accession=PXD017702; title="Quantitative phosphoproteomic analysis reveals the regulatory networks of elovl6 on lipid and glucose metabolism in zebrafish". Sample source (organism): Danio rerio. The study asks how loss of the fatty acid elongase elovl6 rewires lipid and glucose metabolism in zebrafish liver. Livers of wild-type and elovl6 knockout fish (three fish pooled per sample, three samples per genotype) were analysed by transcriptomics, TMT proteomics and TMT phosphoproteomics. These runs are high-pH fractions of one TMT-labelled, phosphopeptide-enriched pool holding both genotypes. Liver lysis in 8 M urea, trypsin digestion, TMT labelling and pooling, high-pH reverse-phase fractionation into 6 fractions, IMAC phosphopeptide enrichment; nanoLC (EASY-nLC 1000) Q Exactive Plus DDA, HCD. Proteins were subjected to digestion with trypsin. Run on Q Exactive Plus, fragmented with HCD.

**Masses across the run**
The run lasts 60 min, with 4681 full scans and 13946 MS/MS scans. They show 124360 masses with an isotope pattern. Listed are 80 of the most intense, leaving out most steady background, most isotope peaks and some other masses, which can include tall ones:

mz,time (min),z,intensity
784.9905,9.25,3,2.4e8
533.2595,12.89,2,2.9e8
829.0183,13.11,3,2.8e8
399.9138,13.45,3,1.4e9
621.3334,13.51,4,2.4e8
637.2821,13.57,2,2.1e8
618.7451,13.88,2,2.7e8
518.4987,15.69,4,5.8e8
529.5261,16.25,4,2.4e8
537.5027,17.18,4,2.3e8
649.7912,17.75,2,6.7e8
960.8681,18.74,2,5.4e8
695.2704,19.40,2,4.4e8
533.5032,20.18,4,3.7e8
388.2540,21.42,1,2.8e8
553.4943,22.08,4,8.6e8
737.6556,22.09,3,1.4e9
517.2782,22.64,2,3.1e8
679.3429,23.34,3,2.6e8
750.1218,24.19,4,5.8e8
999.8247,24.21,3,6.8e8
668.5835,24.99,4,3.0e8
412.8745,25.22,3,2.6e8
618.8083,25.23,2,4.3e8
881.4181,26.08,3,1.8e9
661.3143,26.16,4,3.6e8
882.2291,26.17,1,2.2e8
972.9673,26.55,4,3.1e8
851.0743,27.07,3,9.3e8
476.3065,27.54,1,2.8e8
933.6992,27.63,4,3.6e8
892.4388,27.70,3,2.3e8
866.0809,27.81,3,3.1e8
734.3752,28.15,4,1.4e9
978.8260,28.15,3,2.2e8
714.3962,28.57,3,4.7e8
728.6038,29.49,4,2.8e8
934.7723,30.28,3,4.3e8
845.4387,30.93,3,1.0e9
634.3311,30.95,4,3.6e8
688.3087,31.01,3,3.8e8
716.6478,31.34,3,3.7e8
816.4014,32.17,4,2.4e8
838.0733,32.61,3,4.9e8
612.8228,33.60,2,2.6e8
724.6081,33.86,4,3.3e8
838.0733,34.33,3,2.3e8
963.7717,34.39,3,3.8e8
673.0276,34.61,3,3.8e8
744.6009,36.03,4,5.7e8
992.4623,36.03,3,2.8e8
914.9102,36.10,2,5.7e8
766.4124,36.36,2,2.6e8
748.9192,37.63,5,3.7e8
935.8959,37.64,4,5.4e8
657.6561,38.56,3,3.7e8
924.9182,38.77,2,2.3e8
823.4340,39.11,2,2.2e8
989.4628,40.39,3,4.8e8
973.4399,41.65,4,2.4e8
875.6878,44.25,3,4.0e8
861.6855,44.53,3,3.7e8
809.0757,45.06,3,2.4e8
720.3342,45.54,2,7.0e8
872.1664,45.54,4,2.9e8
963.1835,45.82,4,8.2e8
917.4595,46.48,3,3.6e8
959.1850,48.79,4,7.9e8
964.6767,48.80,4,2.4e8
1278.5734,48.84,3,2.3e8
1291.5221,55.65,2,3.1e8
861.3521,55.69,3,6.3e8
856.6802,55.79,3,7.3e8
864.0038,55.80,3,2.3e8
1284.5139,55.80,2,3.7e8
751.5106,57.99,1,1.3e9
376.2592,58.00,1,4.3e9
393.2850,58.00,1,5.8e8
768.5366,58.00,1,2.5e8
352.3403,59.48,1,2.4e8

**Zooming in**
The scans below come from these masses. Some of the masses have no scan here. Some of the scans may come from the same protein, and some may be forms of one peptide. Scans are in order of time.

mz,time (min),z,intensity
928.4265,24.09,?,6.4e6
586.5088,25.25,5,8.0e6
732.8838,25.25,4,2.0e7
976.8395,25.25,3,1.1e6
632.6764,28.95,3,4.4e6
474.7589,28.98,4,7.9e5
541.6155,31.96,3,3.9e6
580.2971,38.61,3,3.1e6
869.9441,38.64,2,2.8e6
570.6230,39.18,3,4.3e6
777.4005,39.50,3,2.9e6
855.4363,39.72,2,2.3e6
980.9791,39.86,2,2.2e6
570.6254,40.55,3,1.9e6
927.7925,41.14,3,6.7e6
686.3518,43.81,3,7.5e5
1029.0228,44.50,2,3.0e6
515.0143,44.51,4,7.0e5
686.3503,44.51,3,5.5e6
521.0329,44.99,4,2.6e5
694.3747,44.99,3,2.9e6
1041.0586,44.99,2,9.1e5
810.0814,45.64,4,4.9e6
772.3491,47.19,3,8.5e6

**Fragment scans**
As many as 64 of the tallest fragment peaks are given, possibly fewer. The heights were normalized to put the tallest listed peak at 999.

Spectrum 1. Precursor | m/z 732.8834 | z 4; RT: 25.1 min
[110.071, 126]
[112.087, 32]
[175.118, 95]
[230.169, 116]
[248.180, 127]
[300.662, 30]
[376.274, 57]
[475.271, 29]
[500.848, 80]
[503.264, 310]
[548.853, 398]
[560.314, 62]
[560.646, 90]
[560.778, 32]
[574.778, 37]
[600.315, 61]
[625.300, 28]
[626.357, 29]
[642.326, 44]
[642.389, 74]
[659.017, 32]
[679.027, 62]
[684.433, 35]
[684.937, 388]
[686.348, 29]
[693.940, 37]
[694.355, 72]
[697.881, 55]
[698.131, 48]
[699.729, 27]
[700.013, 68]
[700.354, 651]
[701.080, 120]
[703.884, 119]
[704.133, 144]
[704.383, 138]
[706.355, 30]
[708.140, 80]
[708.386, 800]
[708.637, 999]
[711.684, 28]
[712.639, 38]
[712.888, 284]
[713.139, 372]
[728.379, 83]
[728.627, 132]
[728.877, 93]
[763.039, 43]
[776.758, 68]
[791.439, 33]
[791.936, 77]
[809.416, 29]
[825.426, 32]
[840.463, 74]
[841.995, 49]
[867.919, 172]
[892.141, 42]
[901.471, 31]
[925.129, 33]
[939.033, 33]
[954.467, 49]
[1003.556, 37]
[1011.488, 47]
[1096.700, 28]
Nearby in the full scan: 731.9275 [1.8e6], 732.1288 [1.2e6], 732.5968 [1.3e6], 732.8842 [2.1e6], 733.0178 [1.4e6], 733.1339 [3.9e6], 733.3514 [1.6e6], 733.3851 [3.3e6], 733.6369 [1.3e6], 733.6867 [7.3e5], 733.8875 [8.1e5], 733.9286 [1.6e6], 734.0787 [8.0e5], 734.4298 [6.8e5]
Annotation: {"110.071": "imm. H", "112.087": "imm. R-17", "175.118": "y1", "230.169": "cleaved tag", "475.271": "a3", "503.264": "b3", "548.853": "y8(2+)", "560.646": "y12(3+)", "574.778": "b9(2+)", "600.315": "b4", "625.300": "b10(2+)", "642.389": "y6", "659.017": "y15(3+)", "708.386": "precursor-98(4+)", "708.637": "precursor-98(4+) M+1", "728.379": "precursor-18(4+)", "728.627": "precursor-17(4+)", "728.877": "precursor-17(4+) M+1", "763.039": "b16(3+)", "809.416": "y19(3+)", "825.426": "b6", "840.463": "y12(2+)", "841.995": "y13-98(2+)", "867.919": "b14-98(2+)", "939.033": "y15-98(2+)", "954.467": "b7", "1003.556": "y16-98(2+)", "1011.488": "b8", "1096.700": "y8"}
Proposed peptide: (+229.16)-SGEPPQEGHTYPRS(+79.97)PK(+229.16)PGLLSR
Confidence: highly likely
Lower-ranked matches: nothing close

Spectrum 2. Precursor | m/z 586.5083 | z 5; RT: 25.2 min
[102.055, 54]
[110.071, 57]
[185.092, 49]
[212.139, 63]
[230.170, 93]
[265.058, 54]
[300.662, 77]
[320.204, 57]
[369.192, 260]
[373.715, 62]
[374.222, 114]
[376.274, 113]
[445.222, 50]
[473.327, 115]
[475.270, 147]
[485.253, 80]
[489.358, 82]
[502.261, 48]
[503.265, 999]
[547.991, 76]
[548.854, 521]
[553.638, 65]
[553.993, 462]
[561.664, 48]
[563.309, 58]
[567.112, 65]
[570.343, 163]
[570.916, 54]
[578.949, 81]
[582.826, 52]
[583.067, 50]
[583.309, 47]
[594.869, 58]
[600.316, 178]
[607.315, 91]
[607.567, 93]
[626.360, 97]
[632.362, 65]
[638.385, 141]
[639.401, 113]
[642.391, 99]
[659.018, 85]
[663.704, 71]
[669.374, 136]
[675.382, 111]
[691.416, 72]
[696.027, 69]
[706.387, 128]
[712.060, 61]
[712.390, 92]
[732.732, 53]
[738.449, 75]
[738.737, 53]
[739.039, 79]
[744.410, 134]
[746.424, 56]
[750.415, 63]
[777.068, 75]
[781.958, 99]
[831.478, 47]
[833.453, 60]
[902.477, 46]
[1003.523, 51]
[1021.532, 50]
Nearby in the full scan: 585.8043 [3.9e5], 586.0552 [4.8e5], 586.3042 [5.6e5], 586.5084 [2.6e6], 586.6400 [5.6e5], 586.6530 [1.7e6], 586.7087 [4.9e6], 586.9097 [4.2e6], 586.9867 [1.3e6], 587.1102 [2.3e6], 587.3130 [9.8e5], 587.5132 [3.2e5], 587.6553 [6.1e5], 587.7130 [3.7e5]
Same neutral mass as scan 1, in a different charge state and at about the same time. Shared peaks include that scan's b3, b4, y6, y8(2+) and y15(3+).
Annotation: {"102.055": "imm. E", "110.071": "imm. H", "230.170": "cleaved tag", "374.222": "b2", "475.270": "a3", "485.253": "b3-18", "503.265": "b3", "548.854": "y8(2+)", "600.316": "b4", "642.391": "y6", "659.018": "y15(3+)", "750.415": "y11-17(2+)", "777.068": "y18(3+)"}
Proposed peptide: (+229.16)-SGEPPQEGHTYPRS(+79.97)PK(+229.16)PGLLSR
Confidence: more likely than not
Lower-ranked matches: (+229.16)-SGEPPQEGHTY(+79.97)PRSPK(+229.16)PGLLSR, less likely

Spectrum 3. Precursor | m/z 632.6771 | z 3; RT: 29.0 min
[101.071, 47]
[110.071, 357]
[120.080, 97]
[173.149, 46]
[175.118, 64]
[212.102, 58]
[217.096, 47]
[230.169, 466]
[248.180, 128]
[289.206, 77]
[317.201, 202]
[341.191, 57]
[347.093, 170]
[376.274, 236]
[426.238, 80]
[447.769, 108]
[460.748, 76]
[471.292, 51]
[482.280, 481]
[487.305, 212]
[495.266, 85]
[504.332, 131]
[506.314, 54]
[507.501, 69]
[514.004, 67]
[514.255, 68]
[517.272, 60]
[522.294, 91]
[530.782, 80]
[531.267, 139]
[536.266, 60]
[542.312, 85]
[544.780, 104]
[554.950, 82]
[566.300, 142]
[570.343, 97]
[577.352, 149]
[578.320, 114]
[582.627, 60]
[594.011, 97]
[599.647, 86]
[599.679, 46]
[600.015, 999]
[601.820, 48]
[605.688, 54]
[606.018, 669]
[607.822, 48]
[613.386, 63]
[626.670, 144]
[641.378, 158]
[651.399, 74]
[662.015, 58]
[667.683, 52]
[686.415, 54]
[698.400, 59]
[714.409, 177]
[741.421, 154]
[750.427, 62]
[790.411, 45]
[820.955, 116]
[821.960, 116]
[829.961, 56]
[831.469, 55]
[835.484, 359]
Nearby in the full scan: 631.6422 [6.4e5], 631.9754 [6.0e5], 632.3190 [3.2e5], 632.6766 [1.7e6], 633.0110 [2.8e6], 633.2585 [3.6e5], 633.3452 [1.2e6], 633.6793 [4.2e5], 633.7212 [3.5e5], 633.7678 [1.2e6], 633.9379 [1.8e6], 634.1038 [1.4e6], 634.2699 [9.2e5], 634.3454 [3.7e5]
Annotation: {"101.071": "imm. Q", "120.080": "imm. F", "230.169": "cleaved tag", "289.206": "a1", "317.201": "b1", "376.274": "y1", "447.769": "b7(2+)", "482.280": "b8-98(2+)", "487.305": "y2-17", "504.332": "y2", "531.267": "b8(2+)", "542.312": "b4", "600.015": "precursor-98(3+)", "613.386": "a5", "626.670": "precursor-18(3+)", "641.378": "b5", "651.399": "y3", "741.421": "y12-98(2+)", "790.411": "y12(2+)", "835.484": "y5"}
Proposed peptide: (+229.16)-SPAGVPRS(+79.97)PSFQK(+229.16)
Confidence: almost certain
Lower-ranked matches: nothing close

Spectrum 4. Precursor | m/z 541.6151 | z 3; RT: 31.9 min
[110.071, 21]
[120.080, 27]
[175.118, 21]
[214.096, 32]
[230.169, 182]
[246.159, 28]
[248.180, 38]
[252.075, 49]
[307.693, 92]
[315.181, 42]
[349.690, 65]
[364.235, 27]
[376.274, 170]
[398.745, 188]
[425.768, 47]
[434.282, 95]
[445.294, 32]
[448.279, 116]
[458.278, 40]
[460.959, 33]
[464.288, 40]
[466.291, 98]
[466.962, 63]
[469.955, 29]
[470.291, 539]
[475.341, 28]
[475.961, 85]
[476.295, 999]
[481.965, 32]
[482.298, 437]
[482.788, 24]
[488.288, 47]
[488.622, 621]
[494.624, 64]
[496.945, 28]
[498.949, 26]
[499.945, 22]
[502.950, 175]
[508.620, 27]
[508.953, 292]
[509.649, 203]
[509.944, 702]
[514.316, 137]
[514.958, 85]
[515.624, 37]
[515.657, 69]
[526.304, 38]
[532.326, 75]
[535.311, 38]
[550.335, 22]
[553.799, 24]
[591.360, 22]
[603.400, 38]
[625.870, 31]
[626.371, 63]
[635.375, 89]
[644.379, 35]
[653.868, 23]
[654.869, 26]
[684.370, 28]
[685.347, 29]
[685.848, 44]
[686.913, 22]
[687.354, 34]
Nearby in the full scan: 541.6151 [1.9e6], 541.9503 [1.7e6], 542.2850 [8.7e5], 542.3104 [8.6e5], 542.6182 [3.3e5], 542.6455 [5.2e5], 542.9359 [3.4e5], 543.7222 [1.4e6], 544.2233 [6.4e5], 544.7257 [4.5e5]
Annotation: {"230.169": "cleaved tag", "307.693": "b3(2+)", "364.235": "b4(2+)", "376.274": "y1", "398.745": "b5-98(2+)", "445.294": "y2-98", "448.279": "b6-98(2+)", "458.278": "b2", "508.953": "precursor-98(3+)", "532.326": "y3-98"}
Proposed peptide: (+229.16)-IDRLS(+79.97)VSS(+79.97)K(+229.16)
Confidence: more likely than not
Lower-ranked matches: (+229.16)-IDRLS(+79.97)VS(+79.97)SK(+229.16), less likely

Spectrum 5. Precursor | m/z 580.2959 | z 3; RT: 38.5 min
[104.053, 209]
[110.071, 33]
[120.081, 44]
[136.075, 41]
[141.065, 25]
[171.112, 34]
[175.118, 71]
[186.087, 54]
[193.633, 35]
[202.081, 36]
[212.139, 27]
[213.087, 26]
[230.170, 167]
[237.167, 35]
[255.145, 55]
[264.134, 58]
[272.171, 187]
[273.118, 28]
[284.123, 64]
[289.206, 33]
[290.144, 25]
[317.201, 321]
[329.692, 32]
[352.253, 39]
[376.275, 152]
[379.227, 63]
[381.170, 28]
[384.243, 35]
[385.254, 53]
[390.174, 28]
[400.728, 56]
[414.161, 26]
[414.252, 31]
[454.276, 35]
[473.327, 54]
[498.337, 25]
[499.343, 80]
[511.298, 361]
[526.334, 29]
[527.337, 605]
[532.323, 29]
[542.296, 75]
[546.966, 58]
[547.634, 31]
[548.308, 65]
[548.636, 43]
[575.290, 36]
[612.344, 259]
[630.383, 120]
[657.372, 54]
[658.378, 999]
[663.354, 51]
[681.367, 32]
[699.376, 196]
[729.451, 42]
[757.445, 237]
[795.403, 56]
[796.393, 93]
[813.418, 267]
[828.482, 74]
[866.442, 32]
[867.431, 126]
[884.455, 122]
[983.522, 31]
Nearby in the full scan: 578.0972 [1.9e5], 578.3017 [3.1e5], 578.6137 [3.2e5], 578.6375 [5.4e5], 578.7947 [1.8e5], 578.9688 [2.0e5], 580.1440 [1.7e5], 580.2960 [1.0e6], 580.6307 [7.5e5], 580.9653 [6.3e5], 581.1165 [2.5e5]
Annotation: {"104.053": "imm. M", "171.112": "internal VA", "175.118": "y1", "186.087": "internal AN", "202.081": "internal NS", "230.170": "cleaved tag", "255.145": "y2-17", "272.171": "y2", "273.118": "internal ANS", "289.206": "a1", "317.201": "b1", "385.254": "y3", "390.174": "y7-18(2+)", "414.252": "b2", "454.276": "y4-98", "499.343": "a3", "511.298": "y5-98", "527.337": "b3", "547.634": "precursor-98(3+)", "612.344": "y6-98", "630.383": "a4", "658.378": "b4", "699.376": "y7-98", "729.451": "a5", "757.445": "b5", "813.418": "y8-98", "828.482": "b6", "884.455": "y9-98", "983.522": "y10-98"}
Proposed peptide: (+229.16)-SPLMVANSTGS(+79.97)LPR
Confidence: almost certain
Lower-ranked matches: nothing close

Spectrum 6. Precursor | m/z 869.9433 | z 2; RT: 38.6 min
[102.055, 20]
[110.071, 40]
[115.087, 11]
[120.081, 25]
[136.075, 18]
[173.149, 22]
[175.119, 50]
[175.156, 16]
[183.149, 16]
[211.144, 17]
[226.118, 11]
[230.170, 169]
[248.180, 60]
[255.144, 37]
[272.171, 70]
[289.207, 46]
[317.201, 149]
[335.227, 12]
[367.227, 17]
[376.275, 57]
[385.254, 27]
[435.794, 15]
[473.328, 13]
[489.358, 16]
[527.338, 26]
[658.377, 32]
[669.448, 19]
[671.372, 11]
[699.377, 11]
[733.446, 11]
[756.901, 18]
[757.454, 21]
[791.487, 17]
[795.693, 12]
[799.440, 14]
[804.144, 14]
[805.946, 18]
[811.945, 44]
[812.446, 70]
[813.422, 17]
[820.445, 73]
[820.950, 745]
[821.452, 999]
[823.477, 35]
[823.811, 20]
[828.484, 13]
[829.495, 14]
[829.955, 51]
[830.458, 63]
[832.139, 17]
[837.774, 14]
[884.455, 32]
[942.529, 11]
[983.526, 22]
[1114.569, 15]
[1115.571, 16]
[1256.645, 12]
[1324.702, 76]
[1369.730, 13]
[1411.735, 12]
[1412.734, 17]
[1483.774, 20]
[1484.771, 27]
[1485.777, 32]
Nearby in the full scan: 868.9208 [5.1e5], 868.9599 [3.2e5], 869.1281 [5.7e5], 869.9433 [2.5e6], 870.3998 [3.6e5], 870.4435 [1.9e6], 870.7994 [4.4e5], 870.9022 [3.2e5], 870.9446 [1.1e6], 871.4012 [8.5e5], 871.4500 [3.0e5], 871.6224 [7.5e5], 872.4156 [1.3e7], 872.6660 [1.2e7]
Annotation: {"175.119": "y1", "230.170": "cleaved tag", "255.144": "y2-17", "272.171": "y2", "289.207": "a1", "317.201": "b1", "385.254": "y3", "527.338": "b3", "658.377": "b4", "699.377": "y7-98", "813.422": "y8-98", "820.950": "precursor-98(2+)", "821.452": "precursor-98(2+) M+1", "828.484": "b6", "829.495": "b6 M+1", "884.455": "y9-98", "942.529": "b7", "983.526": "y10-98", "1114.569": "y11-98", "1115.571": "y11-98 M+1", "1256.645": "b11-98", "1324.702": "y13-98", "1369.730": "b12-98"}
Proposed peptide: (+229.16)-SPLMVANS(+79.97)TGSLPR
Confidence: about even
Lower-ranked matches: (+229.16)-SPLMVANSTGS(+79.97)LPR, about even; (+229.16)-SPLMVANST(+79.97)GSLPR, less likely

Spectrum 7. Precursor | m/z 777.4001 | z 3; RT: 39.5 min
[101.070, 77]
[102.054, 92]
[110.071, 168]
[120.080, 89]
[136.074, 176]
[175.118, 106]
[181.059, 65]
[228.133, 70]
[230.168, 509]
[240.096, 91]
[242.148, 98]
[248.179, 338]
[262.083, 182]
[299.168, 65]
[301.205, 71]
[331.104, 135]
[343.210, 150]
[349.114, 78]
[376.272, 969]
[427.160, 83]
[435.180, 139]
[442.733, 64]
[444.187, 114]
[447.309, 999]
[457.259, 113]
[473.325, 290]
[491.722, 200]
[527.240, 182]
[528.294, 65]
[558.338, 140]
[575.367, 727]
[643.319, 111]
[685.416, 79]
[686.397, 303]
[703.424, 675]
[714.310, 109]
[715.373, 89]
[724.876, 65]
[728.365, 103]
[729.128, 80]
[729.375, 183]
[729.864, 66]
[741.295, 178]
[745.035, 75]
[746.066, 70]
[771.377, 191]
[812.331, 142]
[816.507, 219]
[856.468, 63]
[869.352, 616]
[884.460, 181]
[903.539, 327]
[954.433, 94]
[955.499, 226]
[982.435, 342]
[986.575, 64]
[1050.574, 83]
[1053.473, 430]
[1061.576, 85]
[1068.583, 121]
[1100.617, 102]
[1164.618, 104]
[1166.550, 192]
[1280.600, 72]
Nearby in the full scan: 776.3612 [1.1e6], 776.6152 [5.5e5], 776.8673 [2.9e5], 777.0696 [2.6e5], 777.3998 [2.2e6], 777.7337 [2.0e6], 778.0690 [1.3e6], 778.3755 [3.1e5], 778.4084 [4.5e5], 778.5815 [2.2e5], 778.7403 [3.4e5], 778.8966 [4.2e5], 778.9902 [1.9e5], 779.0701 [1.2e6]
Annotation: {"101.070": "imm. Q", "228.133": "internal LN", "230.168": "cleaved tag", "242.148": "internal LQ", "262.083": "internal NM(+15.99)", "299.168": "internal ALN", "301.205": "b1", "331.104": "internal NM(+15.99)S-18", "349.114": "internal NM(+15.99)S", "376.272": "y1", "447.309": "y2", "457.259": "b3-98", "527.240": "a3", "528.294": "b4-98", "558.338": "y3-17", "575.367": "y3", "643.319": "b5-98", "685.416": "y4-18", "686.397": "y4-17", "703.424": "y4", "741.295": "b5", "771.377": "b7-98", "812.331": "b6", "816.507": "y5", "869.352": "b7", "884.460": "b8-98", "903.539": "y6", "955.499": "b9-98", "982.435": "b8", "986.575": "y7-64", "1050.574": "y7", "1053.473": "b9", "1068.583": "b10-98", "1100.617": "y8-64", "1164.618": "y8", "1166.550": "b10", "1280.600": "b11"}
Proposed peptide: (+229.16)-ASS(+79.97)ADAGLALNM(+15.99)SLQQAK(+229.16)
Confidence: about even
Lower-ranked matches: (+229.16)-AS(+79.97)SADAGLALNM(+15.99)SLQQAK(+229.16), about even

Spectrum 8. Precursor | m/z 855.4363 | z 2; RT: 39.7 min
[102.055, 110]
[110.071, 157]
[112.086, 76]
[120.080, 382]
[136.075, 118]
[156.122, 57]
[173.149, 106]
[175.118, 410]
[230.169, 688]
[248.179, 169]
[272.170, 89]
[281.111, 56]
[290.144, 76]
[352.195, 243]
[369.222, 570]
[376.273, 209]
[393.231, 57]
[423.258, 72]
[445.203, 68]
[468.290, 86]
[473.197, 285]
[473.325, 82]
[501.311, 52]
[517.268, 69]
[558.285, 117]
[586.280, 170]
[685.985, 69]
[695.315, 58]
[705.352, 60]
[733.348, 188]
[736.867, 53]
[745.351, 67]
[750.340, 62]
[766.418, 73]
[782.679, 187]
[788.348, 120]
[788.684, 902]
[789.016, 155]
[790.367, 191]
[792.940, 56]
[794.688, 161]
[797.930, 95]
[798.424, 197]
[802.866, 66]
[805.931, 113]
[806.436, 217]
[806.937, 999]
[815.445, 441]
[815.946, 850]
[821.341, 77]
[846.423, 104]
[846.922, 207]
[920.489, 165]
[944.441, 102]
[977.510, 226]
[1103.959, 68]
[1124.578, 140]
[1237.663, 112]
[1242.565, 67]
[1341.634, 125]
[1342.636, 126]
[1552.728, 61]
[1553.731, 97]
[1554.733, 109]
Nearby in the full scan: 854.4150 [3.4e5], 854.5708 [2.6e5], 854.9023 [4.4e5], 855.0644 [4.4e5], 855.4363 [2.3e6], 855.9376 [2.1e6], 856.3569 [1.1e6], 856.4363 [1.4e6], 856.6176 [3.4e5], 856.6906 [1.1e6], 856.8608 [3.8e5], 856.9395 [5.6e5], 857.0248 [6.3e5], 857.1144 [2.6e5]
Annotation: {"112.086": "imm. R-17", "120.080": "imm. F", "136.075": "imm. Y", "175.118": "y1", "230.169": "cleaved tag", "272.170": "y2", "352.195": "y3-17", "369.222": "y3", "445.203": "a1", "468.290": "y4", "473.197": "b1", "558.285": "a2", "586.280": "b2", "705.352": "a3", "733.348": "b3", "766.418": "y7", "790.367": "b4", "806.436": "precursor-98(2+)", "846.423": "precursor-18(2+)", "846.922": "precursor-17(2+)", "920.489": "y9", "944.441": "b6", "977.510": "y10", "1124.578": "y11", "1237.663": "y12", "1242.565": "b9", "1341.634": "b10", "1342.636": "b10 M+1"}
Proposed peptide: (+229.16)-Y(+79.97)LFGPGPSNVPPR
Confidence: almost certain
Lower-ranked matches: nothing close

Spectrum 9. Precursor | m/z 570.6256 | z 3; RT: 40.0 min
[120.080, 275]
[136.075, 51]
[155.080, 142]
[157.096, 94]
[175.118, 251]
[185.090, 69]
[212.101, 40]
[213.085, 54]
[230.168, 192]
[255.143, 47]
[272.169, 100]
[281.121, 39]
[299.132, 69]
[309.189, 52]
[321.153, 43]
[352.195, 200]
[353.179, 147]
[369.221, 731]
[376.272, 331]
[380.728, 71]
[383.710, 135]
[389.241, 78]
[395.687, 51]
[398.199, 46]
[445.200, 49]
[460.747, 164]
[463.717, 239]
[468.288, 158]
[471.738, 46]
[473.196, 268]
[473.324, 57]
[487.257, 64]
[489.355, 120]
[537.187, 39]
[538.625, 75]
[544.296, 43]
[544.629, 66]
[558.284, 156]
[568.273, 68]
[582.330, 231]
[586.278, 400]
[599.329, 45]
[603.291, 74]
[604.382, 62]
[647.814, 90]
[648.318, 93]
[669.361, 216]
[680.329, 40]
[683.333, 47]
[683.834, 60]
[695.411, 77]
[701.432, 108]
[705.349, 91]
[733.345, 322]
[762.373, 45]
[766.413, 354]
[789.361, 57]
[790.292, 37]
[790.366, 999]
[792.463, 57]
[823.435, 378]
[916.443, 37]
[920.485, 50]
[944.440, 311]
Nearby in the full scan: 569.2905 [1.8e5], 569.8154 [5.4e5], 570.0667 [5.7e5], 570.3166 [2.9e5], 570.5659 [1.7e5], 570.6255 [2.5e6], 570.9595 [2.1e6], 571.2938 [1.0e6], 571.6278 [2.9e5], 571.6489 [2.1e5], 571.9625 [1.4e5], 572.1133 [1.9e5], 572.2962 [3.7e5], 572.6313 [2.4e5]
Same neutral mass as scan 8, in a different charge state and at about the same time. Shared peaks include that scan's b4, b6, y1, y2, y3, y4, y7 and y9.
Annotation: {"120.080": "imm. F", "136.075": "imm. Y", "155.080": "internal GP", "157.096": "internal PS-28", "175.118": "y1", "185.090": "internal PS", "212.101": "internal GPG", "230.168": "cleaved tag", "255.143": "y2-17", "272.169": "y2", "281.121": "internal PSN-18", "299.132": "internal PSN", "352.195": "y3-17", "369.221": "y3", "383.710": "y7(2+)", "398.199": "internal PSNV", "445.200": "a1", "460.747": "y9(2+)", "468.288": "y4", "473.196": "b1", "558.284": "a2", "568.273": "b2-18", "582.330": "y5", "586.278": "b2", "669.361": "y6", "705.349": "a3", "733.345": "b3", "762.373": "a4", "766.413": "y7", "790.366": "b4", "823.435": "y8", "916.443": "a6", "920.485": "y9", "944.440": "b6"}
Proposed peptide: (+229.16)-Y(+79.97)LFGPGPSNVPPR
Confidence: almost certain
Lower-ranked matches: nothing close

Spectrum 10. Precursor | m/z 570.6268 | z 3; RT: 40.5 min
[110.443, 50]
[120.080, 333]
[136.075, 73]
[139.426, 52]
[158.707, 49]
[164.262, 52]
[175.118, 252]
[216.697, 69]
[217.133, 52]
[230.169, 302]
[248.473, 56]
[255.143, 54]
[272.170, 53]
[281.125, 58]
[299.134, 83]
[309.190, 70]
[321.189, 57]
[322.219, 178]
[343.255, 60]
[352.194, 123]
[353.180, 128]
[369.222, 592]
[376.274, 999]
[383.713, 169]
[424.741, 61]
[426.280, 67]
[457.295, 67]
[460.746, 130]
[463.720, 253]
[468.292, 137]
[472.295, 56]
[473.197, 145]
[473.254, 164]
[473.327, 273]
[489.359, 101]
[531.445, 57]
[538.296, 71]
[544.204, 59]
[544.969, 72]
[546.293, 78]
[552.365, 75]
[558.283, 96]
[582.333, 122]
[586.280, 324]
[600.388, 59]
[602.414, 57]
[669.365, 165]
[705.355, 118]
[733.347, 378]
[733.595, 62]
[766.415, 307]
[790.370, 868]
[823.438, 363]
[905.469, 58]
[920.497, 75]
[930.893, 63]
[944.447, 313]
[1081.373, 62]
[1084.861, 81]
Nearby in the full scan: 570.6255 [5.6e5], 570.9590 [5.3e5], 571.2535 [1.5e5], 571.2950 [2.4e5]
The same neutral mass as scan 8, at another charge. The peaks in common include that scan's b4, b6, y1, y2, y3, y4, y7 and y9.
Annotation: {"120.080": "imm. F", "136.075": "imm. Y", "175.118": "y1", "230.169": "cleaved tag", "255.143": "y2-17", "272.170": "y2", "281.125": "internal PSN-18", "299.134": "internal PSN", "352.194": "y3-17", "369.222": "y3", "383.713": "y7(2+)", "460.746": "y9(2+)", "468.292": "y4", "473.197": "b1", "558.283": "a2", "582.333": "y5", "586.280": "b2", "669.365": "y6", "705.355": "a3", "733.347": "b3", "766.415": "y7", "790.370": "b4", "823.438": "y8", "920.497": "y9", "944.447": "b6"}
Proposed peptide: (+229.16)-Y(+79.97)LFGPGPSNVPPR
Confidence: almost certain
Lower-ranked matches: nothing close

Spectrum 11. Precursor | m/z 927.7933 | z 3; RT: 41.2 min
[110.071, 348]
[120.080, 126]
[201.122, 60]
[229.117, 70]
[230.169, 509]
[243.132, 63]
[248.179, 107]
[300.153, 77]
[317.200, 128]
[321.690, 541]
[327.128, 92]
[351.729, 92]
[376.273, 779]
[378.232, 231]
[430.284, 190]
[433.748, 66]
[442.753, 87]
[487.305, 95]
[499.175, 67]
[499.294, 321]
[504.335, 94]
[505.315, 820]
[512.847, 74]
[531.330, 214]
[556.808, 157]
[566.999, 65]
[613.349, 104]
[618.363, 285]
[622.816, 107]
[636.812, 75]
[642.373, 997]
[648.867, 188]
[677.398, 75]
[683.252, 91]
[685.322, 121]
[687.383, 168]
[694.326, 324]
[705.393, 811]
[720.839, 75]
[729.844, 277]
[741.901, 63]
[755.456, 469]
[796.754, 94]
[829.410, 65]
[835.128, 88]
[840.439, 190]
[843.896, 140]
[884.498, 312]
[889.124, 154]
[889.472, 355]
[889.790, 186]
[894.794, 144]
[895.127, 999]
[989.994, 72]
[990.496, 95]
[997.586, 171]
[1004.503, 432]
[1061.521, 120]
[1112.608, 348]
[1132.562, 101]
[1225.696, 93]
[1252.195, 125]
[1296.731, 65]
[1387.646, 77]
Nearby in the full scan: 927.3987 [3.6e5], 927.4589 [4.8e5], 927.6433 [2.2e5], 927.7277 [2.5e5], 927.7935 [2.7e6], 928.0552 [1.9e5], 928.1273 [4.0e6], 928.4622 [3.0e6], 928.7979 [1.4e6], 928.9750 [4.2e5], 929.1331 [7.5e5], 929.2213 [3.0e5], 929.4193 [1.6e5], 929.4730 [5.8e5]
Annotation: {"110.071": "imm. H", "201.122": "internal LD-28", "229.117": "internal LD", "230.169": "cleaved tag", "243.132": "internal LE", "300.153": "internal DAL", "317.200": "b1", "321.690": "y3(2+)", "376.273": "y1", "378.232": "y4(2+)", "430.284": "b2", "433.748": "y5-18(2+)", "442.753": "y5(2+)", "487.305": "y2-18", "499.294": "y6(2+)", "505.315": "y2", "531.330": "b3", "556.808": "y7(2+)", "613.349": "y8(2+)", "618.363": "b4", "642.373": "y3", "648.867": "y9(2+)", "677.398": "a5", "687.383": "b5-18", "705.393": "b5", "741.901": "y11(2+)", "755.456": "y4", "840.439": "y14-98(2+)", "884.498": "y5", "889.472": "b7", "895.127": "precursor-98(3+)", "989.994": "y17-98(2+)", "990.496": "y17-98(2+) M+1", "997.586": "y6", "1004.503": "b8", "1061.521": "b9", "1112.608": "y7", "1132.562": "b10", "1225.696": "y8", "1296.731": "y9", "1387.646": "b13-98"}
Proposed peptide: (+229.16)-SLTSSPSN(+0.98)GAS(+79.97)ADALDLELHEK(+229.16)
Confidence: highly likely
Lower-ranked matches: nothing close

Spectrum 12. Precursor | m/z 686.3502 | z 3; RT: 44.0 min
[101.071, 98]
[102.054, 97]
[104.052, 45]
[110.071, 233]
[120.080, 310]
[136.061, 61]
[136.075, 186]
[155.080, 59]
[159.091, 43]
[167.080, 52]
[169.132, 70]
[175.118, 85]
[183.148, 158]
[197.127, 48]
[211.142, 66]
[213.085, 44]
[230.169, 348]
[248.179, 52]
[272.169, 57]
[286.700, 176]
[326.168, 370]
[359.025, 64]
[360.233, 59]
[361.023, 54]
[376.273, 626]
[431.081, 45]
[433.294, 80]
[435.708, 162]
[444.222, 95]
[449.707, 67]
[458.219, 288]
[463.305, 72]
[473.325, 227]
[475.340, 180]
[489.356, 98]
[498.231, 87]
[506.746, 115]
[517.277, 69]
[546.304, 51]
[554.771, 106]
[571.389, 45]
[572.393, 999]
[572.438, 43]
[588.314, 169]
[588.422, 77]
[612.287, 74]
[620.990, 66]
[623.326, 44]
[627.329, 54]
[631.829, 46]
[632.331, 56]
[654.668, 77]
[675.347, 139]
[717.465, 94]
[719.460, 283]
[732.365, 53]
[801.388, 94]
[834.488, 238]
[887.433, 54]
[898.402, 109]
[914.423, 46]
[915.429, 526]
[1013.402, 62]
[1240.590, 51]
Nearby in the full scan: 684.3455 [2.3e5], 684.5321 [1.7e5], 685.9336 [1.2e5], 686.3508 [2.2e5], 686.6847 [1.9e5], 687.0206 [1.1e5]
Annotation: {"102.054": "imm. E", "120.080": "imm. F", "169.132": "internal PV-28", "183.148": "internal PL-28", "197.127": "internal PV", "211.142": "internal PL", "230.169": "cleaved tag", "286.700": "y3(2+)", "326.168": "internal PLD", "360.233": "y4(2+)", "376.273": "y1", "475.340": "y2", "517.277": "b3", "572.393": "y3", "588.314": "b4", "675.347": "b5", "719.460": "y4", "732.365": "b6", "801.388": "b7-98", "834.488": "y5", "915.429": "b8-98", "1013.402": "b8", "1240.590": "b11-98"}
Proposed peptide: (+229.16)-ESAASGS(+79.97)NPLDFPVK(+229.16)
Confidence: almost certain
Lower-ranked matches: nothing close

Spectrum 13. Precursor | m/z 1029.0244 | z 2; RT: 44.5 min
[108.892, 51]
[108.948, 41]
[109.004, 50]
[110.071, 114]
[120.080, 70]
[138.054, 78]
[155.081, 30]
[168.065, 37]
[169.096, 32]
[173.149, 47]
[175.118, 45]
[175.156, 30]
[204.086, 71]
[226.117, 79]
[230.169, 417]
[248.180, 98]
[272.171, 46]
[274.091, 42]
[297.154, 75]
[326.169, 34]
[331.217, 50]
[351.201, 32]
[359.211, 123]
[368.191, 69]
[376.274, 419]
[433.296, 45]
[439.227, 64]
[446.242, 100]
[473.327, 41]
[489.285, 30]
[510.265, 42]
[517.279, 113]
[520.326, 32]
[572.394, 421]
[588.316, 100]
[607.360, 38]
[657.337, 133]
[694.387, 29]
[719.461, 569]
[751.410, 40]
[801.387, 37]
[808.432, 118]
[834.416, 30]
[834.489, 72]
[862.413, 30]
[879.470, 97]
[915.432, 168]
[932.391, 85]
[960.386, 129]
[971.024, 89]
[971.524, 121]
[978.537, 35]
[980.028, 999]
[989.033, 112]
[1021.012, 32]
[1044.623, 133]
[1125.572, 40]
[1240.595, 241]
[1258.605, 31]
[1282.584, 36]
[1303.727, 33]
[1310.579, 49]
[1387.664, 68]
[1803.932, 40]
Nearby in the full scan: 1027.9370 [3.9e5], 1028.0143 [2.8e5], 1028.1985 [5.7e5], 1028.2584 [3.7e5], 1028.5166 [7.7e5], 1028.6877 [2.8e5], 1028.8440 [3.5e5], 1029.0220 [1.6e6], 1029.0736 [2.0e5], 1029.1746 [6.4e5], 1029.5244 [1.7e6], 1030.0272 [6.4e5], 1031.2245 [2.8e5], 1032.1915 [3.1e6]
The same neutral mass as scan 12, at another charge and at about the same time. A modification may sit on another residue here, which would move the fragments between the two sites. Shared peaks include scan 12's b3, b4, y1, y3, y4 and y5.
Annotation: {"120.080": "imm. F", "230.169": "cleaved tag", "326.169": "internal PLD", "331.217": "a1", "359.211": "b1", "376.274": "y1", "446.242": "b2", "489.285": "a3", "517.279": "b3", "572.394": "y3", "588.316": "b4", "657.337": "b5-98", "719.461": "y4", "801.387": "b7-98", "834.489": "y5", "915.432": "b8-98", "980.028": "precursor-98(2+)", "1044.623": "y7", "1125.572": "b10-98", "1240.595": "b11-98", "1387.664": "b12-98"}
Proposed peptide: (+229.16)-ESAAS(+79.97)GSNPLDFPVK(+229.16)
Confidence: more likely than not
Lower-ranked matches: (+229.16)-ESAASGS(+79.97)NPLDFPVK(+229.16), less likely

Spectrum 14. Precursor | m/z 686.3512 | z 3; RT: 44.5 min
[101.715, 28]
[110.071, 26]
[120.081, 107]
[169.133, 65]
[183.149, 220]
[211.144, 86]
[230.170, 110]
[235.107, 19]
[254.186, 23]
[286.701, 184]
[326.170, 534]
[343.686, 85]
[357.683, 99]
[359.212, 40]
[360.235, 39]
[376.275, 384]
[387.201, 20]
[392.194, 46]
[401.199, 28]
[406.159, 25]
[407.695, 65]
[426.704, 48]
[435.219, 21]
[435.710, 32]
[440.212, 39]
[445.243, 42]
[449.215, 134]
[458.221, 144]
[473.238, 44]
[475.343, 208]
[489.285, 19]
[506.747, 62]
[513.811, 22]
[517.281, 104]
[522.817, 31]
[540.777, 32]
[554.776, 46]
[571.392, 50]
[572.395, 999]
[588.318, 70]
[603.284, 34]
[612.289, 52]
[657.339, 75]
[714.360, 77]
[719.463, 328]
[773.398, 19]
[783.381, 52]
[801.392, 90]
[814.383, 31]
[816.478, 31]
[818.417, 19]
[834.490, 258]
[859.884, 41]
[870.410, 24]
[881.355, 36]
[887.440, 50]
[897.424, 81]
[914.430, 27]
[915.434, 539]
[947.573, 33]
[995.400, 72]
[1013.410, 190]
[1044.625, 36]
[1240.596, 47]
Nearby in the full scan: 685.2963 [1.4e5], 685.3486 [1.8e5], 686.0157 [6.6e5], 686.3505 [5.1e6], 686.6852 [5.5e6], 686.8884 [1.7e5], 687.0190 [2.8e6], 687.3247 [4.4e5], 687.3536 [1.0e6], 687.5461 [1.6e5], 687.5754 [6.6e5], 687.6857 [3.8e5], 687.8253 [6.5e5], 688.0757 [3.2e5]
Same precursor as scan 12. A modification may sit on another residue here, which would move the fragments between the two sites. Shared peaks include that scan's b8, y1, y2, y3, y3(2+), y4, y4(2+) and y5.
Annotation: {"120.081": "imm. F", "183.149": "internal PL-28", "211.144": "internal PL", "230.170": "cleaved tag", "286.701": "y3(2+)", "326.170": "internal PLD", "359.212": "b1", "360.235": "y4(2+)", "376.275": "y1", "440.212": "internal NPLD", "473.238": "internal PLDF", "475.343": "y2", "489.285": "a3", "513.811": "y7-18(2+)", "517.281": "b3", "522.817": "y7(2+)", "572.395": "y3", "588.318": "b4", "657.339": "b5-98", "714.360": "b6-98", "719.463": "y4", "801.392": "b7-98", "816.478": "y5-18", "834.490": "y5", "881.355": "b7-18", "915.434": "b8-98", "947.573": "y6", "995.400": "b8-18", "1013.410": "b8", "1044.625": "y7", "1240.596": "b11-98"}
Proposed peptide: (+229.16)-ESAAS(+79.97)GSNPLDFPVK(+229.16)
Confidence: almost certain
Lower-ranked matches: nothing close

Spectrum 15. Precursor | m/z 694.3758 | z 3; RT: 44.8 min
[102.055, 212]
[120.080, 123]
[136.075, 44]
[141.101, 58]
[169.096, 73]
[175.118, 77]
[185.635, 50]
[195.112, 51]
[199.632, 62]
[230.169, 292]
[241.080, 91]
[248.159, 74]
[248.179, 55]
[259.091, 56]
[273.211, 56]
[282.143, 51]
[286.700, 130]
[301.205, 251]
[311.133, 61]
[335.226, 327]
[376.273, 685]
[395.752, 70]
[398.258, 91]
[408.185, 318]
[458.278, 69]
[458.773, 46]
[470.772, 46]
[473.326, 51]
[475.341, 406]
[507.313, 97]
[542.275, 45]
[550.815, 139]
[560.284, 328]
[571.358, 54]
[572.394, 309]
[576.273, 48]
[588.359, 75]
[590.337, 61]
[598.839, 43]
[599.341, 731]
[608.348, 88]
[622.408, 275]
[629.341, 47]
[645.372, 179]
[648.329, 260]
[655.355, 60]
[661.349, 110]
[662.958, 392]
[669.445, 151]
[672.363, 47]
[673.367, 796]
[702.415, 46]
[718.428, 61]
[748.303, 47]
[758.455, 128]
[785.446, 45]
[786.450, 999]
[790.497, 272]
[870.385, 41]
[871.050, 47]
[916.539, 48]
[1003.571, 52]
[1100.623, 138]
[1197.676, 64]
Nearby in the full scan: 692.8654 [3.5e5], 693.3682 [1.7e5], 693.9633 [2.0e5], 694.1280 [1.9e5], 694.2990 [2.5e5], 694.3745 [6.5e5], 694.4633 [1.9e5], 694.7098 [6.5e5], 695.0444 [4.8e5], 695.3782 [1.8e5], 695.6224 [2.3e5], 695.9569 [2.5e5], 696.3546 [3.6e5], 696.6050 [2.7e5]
Annotation: {"120.080": "imm. F", "141.101": "internal PA-28", "169.096": "internal PA", "195.112": "internal PP", "230.169": "cleaved tag", "282.143": "internal PPS", "376.273": "y1", "395.752": "y5(2+)", "458.773": "y7-98(2+)", "475.341": "y2", "542.275": "b3-18", "550.815": "y9-98(2+)", "560.284": "b3", "599.341": "y10-98(2+)", "622.408": "y3", "645.372": "a4", "648.329": "y10(2+)", "655.355": "b4-18", "673.367": "b4", "758.455": "a5", "786.450": "b5", "790.497": "y5", "916.539": "y7-98", "1003.571": "y8-98", "1100.623": "y9-98", "1197.676": "y10-98"}
Proposed peptide: (+229.16)-DNTLLPPSGS(+79.97)PAFVK(+229.16)
Confidence: highly likely
Lower-ranked matches: nothing close

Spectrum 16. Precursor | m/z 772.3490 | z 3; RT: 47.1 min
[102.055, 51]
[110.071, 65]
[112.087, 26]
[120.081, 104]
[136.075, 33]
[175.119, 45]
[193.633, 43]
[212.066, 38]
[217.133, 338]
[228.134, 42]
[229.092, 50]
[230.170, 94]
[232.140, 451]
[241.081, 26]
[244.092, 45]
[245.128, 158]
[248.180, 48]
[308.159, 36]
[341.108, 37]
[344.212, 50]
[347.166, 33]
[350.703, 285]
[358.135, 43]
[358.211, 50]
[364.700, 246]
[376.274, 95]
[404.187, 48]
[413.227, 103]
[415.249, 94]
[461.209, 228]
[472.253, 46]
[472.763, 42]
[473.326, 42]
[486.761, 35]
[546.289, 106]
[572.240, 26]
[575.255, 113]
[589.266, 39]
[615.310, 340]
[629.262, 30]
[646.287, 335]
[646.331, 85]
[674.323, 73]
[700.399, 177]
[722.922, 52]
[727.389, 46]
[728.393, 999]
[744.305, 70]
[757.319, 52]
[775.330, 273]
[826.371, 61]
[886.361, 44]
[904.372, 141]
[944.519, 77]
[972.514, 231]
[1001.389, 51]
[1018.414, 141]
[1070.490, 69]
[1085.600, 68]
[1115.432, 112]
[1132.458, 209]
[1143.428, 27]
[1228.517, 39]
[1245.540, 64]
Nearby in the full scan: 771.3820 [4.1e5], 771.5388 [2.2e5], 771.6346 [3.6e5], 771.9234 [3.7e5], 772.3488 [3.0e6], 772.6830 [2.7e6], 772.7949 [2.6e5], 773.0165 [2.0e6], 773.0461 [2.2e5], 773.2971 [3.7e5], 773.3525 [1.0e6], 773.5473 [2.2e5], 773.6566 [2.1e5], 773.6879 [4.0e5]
Annotation: {"102.055": "imm. E", "112.087": "imm. R-17", "120.081": "imm. F", "175.119": "y1", "217.133": "internal PF-28", "228.134": "internal LN", "229.092": "internal NN", "230.170": "cleaved tag", "232.140": "y2", "244.092": "internal NE", "245.128": "internal PF", "344.212": "b1", "347.166": "y3", "358.135": "internal NNE", "358.211": "internal LPF", "404.187": "y4", "415.249": "b2", "461.209": "y5", "472.253": "internal PFLN", "546.289": "b3", "572.240": "y6-17", "589.266": "y6", "615.310": "b4-98", "629.262": "y7-17", "646.287": "y7", "728.393": "b5-98", "757.319": "y8-18", "775.330": "y8", "826.371": "b5", "886.361": "y9-18", "904.372": "y9", "972.514": "b7-98", "1001.389": "y10-17", "1018.414": "y10", "1070.490": "b7", "1085.600": "b8-98", "1115.432": "y11-17", "1132.458": "y11", "1228.517": "y12-17", "1245.540": "y12"}
Proposed peptide: (+229.16)-NAMS(+79.97)LPFLNNEEGQGGDGR
Confidence: almost certain
Lower-ranked matches: nothing close

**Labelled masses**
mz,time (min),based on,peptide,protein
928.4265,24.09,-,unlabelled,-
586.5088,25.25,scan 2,(+229.16)-SGEPPQEGHTYPRS(+79.97)PK(+229.16)PGLLSR (site uncertain),cdc42ep4a
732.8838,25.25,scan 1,(+229.16)-SGEPPQEGHTYPRS(+79.97)PK(+229.16)PGLLSR,cdc42ep4a
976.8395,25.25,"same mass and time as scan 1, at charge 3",(+229.16)-SGEPPQEGHTYPRS(+79.97)PK(+229.16)PGLLSR,cdc42ep4a
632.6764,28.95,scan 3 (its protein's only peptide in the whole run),(+229.16)-SPAGVPRS(+79.97)PSFQK(+229.16),usp6nl (rests on one peptide)
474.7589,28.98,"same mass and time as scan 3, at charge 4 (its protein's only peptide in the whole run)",(+229.16)-SPAGVPRS(+79.97)PSFQK(+229.16),usp6nl (rests on one peptide)
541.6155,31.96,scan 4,(+229.16)-IDRLS(+79.97)VSS(+79.97)K(+229.16) (site uncertain),nherf1a
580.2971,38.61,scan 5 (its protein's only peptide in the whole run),(+229.16)-SPLMVANSTGS(+79.97)LPR,phldb1b (rests on one peptide)
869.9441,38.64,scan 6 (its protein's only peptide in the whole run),(+229.16)-SPLMVANS(+79.97)TGSLPR (site uncertain),phldb1b (rests on one peptide)
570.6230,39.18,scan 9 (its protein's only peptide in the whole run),(+229.16)-Y(+79.97)LFGPGPSNVPPR,agxtb (rests on one peptide)
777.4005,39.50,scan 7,(+229.16)-ASS(+79.97)ADAGLALNM(+15.99)SLQQAK(+229.16) (site uncertain),nherf1a
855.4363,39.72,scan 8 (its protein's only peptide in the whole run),(+229.16)-Y(+79.97)LFGPGPSNVPPR,agxtb (rests on one peptide)
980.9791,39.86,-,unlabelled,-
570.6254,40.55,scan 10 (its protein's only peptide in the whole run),(+229.16)-Y(+79.97)LFGPGPSNVPPR,agxtb (rests on one peptide)
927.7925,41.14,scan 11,(+229.16)-SLTSSPSN(+0.98)GAS(+79.97)ADALDLELHEK(+229.16),cdc42ep4a
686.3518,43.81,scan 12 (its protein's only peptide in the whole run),(+229.16)-ESAASGS(+79.97)NPLDFPVK(+229.16),eif3ha (rests on one peptide)
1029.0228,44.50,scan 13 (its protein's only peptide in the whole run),(+229.16)-ESAAS(+79.97)GSNPLDFPVK(+229.16) (site uncertain),eif3ha (rests on one peptide)
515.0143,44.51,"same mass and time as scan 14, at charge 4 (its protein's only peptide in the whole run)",(+229.16)-ESAAS(+79.97)GSNPLDFPVK(+229.16),eif3ha (rests on one peptide)
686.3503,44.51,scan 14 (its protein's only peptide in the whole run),(+229.16)-ESAAS(+79.97)GSNPLDFPVK(+229.16),eif3ha (rests on one peptide)
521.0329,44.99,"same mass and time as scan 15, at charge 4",(+229.16)-DNTLLPPSGS(+79.97)PAFVK(+229.16),cdc42ep4a
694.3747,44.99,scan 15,(+229.16)-DNTLLPPSGS(+79.97)PAFVK(+229.16),cdc42ep4a
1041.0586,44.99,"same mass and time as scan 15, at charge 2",(+229.16)-DNTLLPPSGS(+79.97)PAFVK(+229.16),cdc42ep4a
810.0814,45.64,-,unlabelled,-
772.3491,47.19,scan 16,(+229.16)-NAMS(+79.97)LPFLNNEEGQGGDGR,cdc42ep4a

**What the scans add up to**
- Scans 1, 2, 11, 15 and 16: 4 peptides of Cdc42 effector protein 4a isoform X1 (cdc42ep4a, A0AC58IL30). These scans cover residues 56-77, 95-128 and 132-153 of its 335 residues.
- Scans 4 and 7: 2 peptides of Na(+)/H(+) exchange regulatory cofactor NHE-RF (nherf1a, Q7ZVX1). These scans cover residues 143-151 and 342-359 of its 386 residues.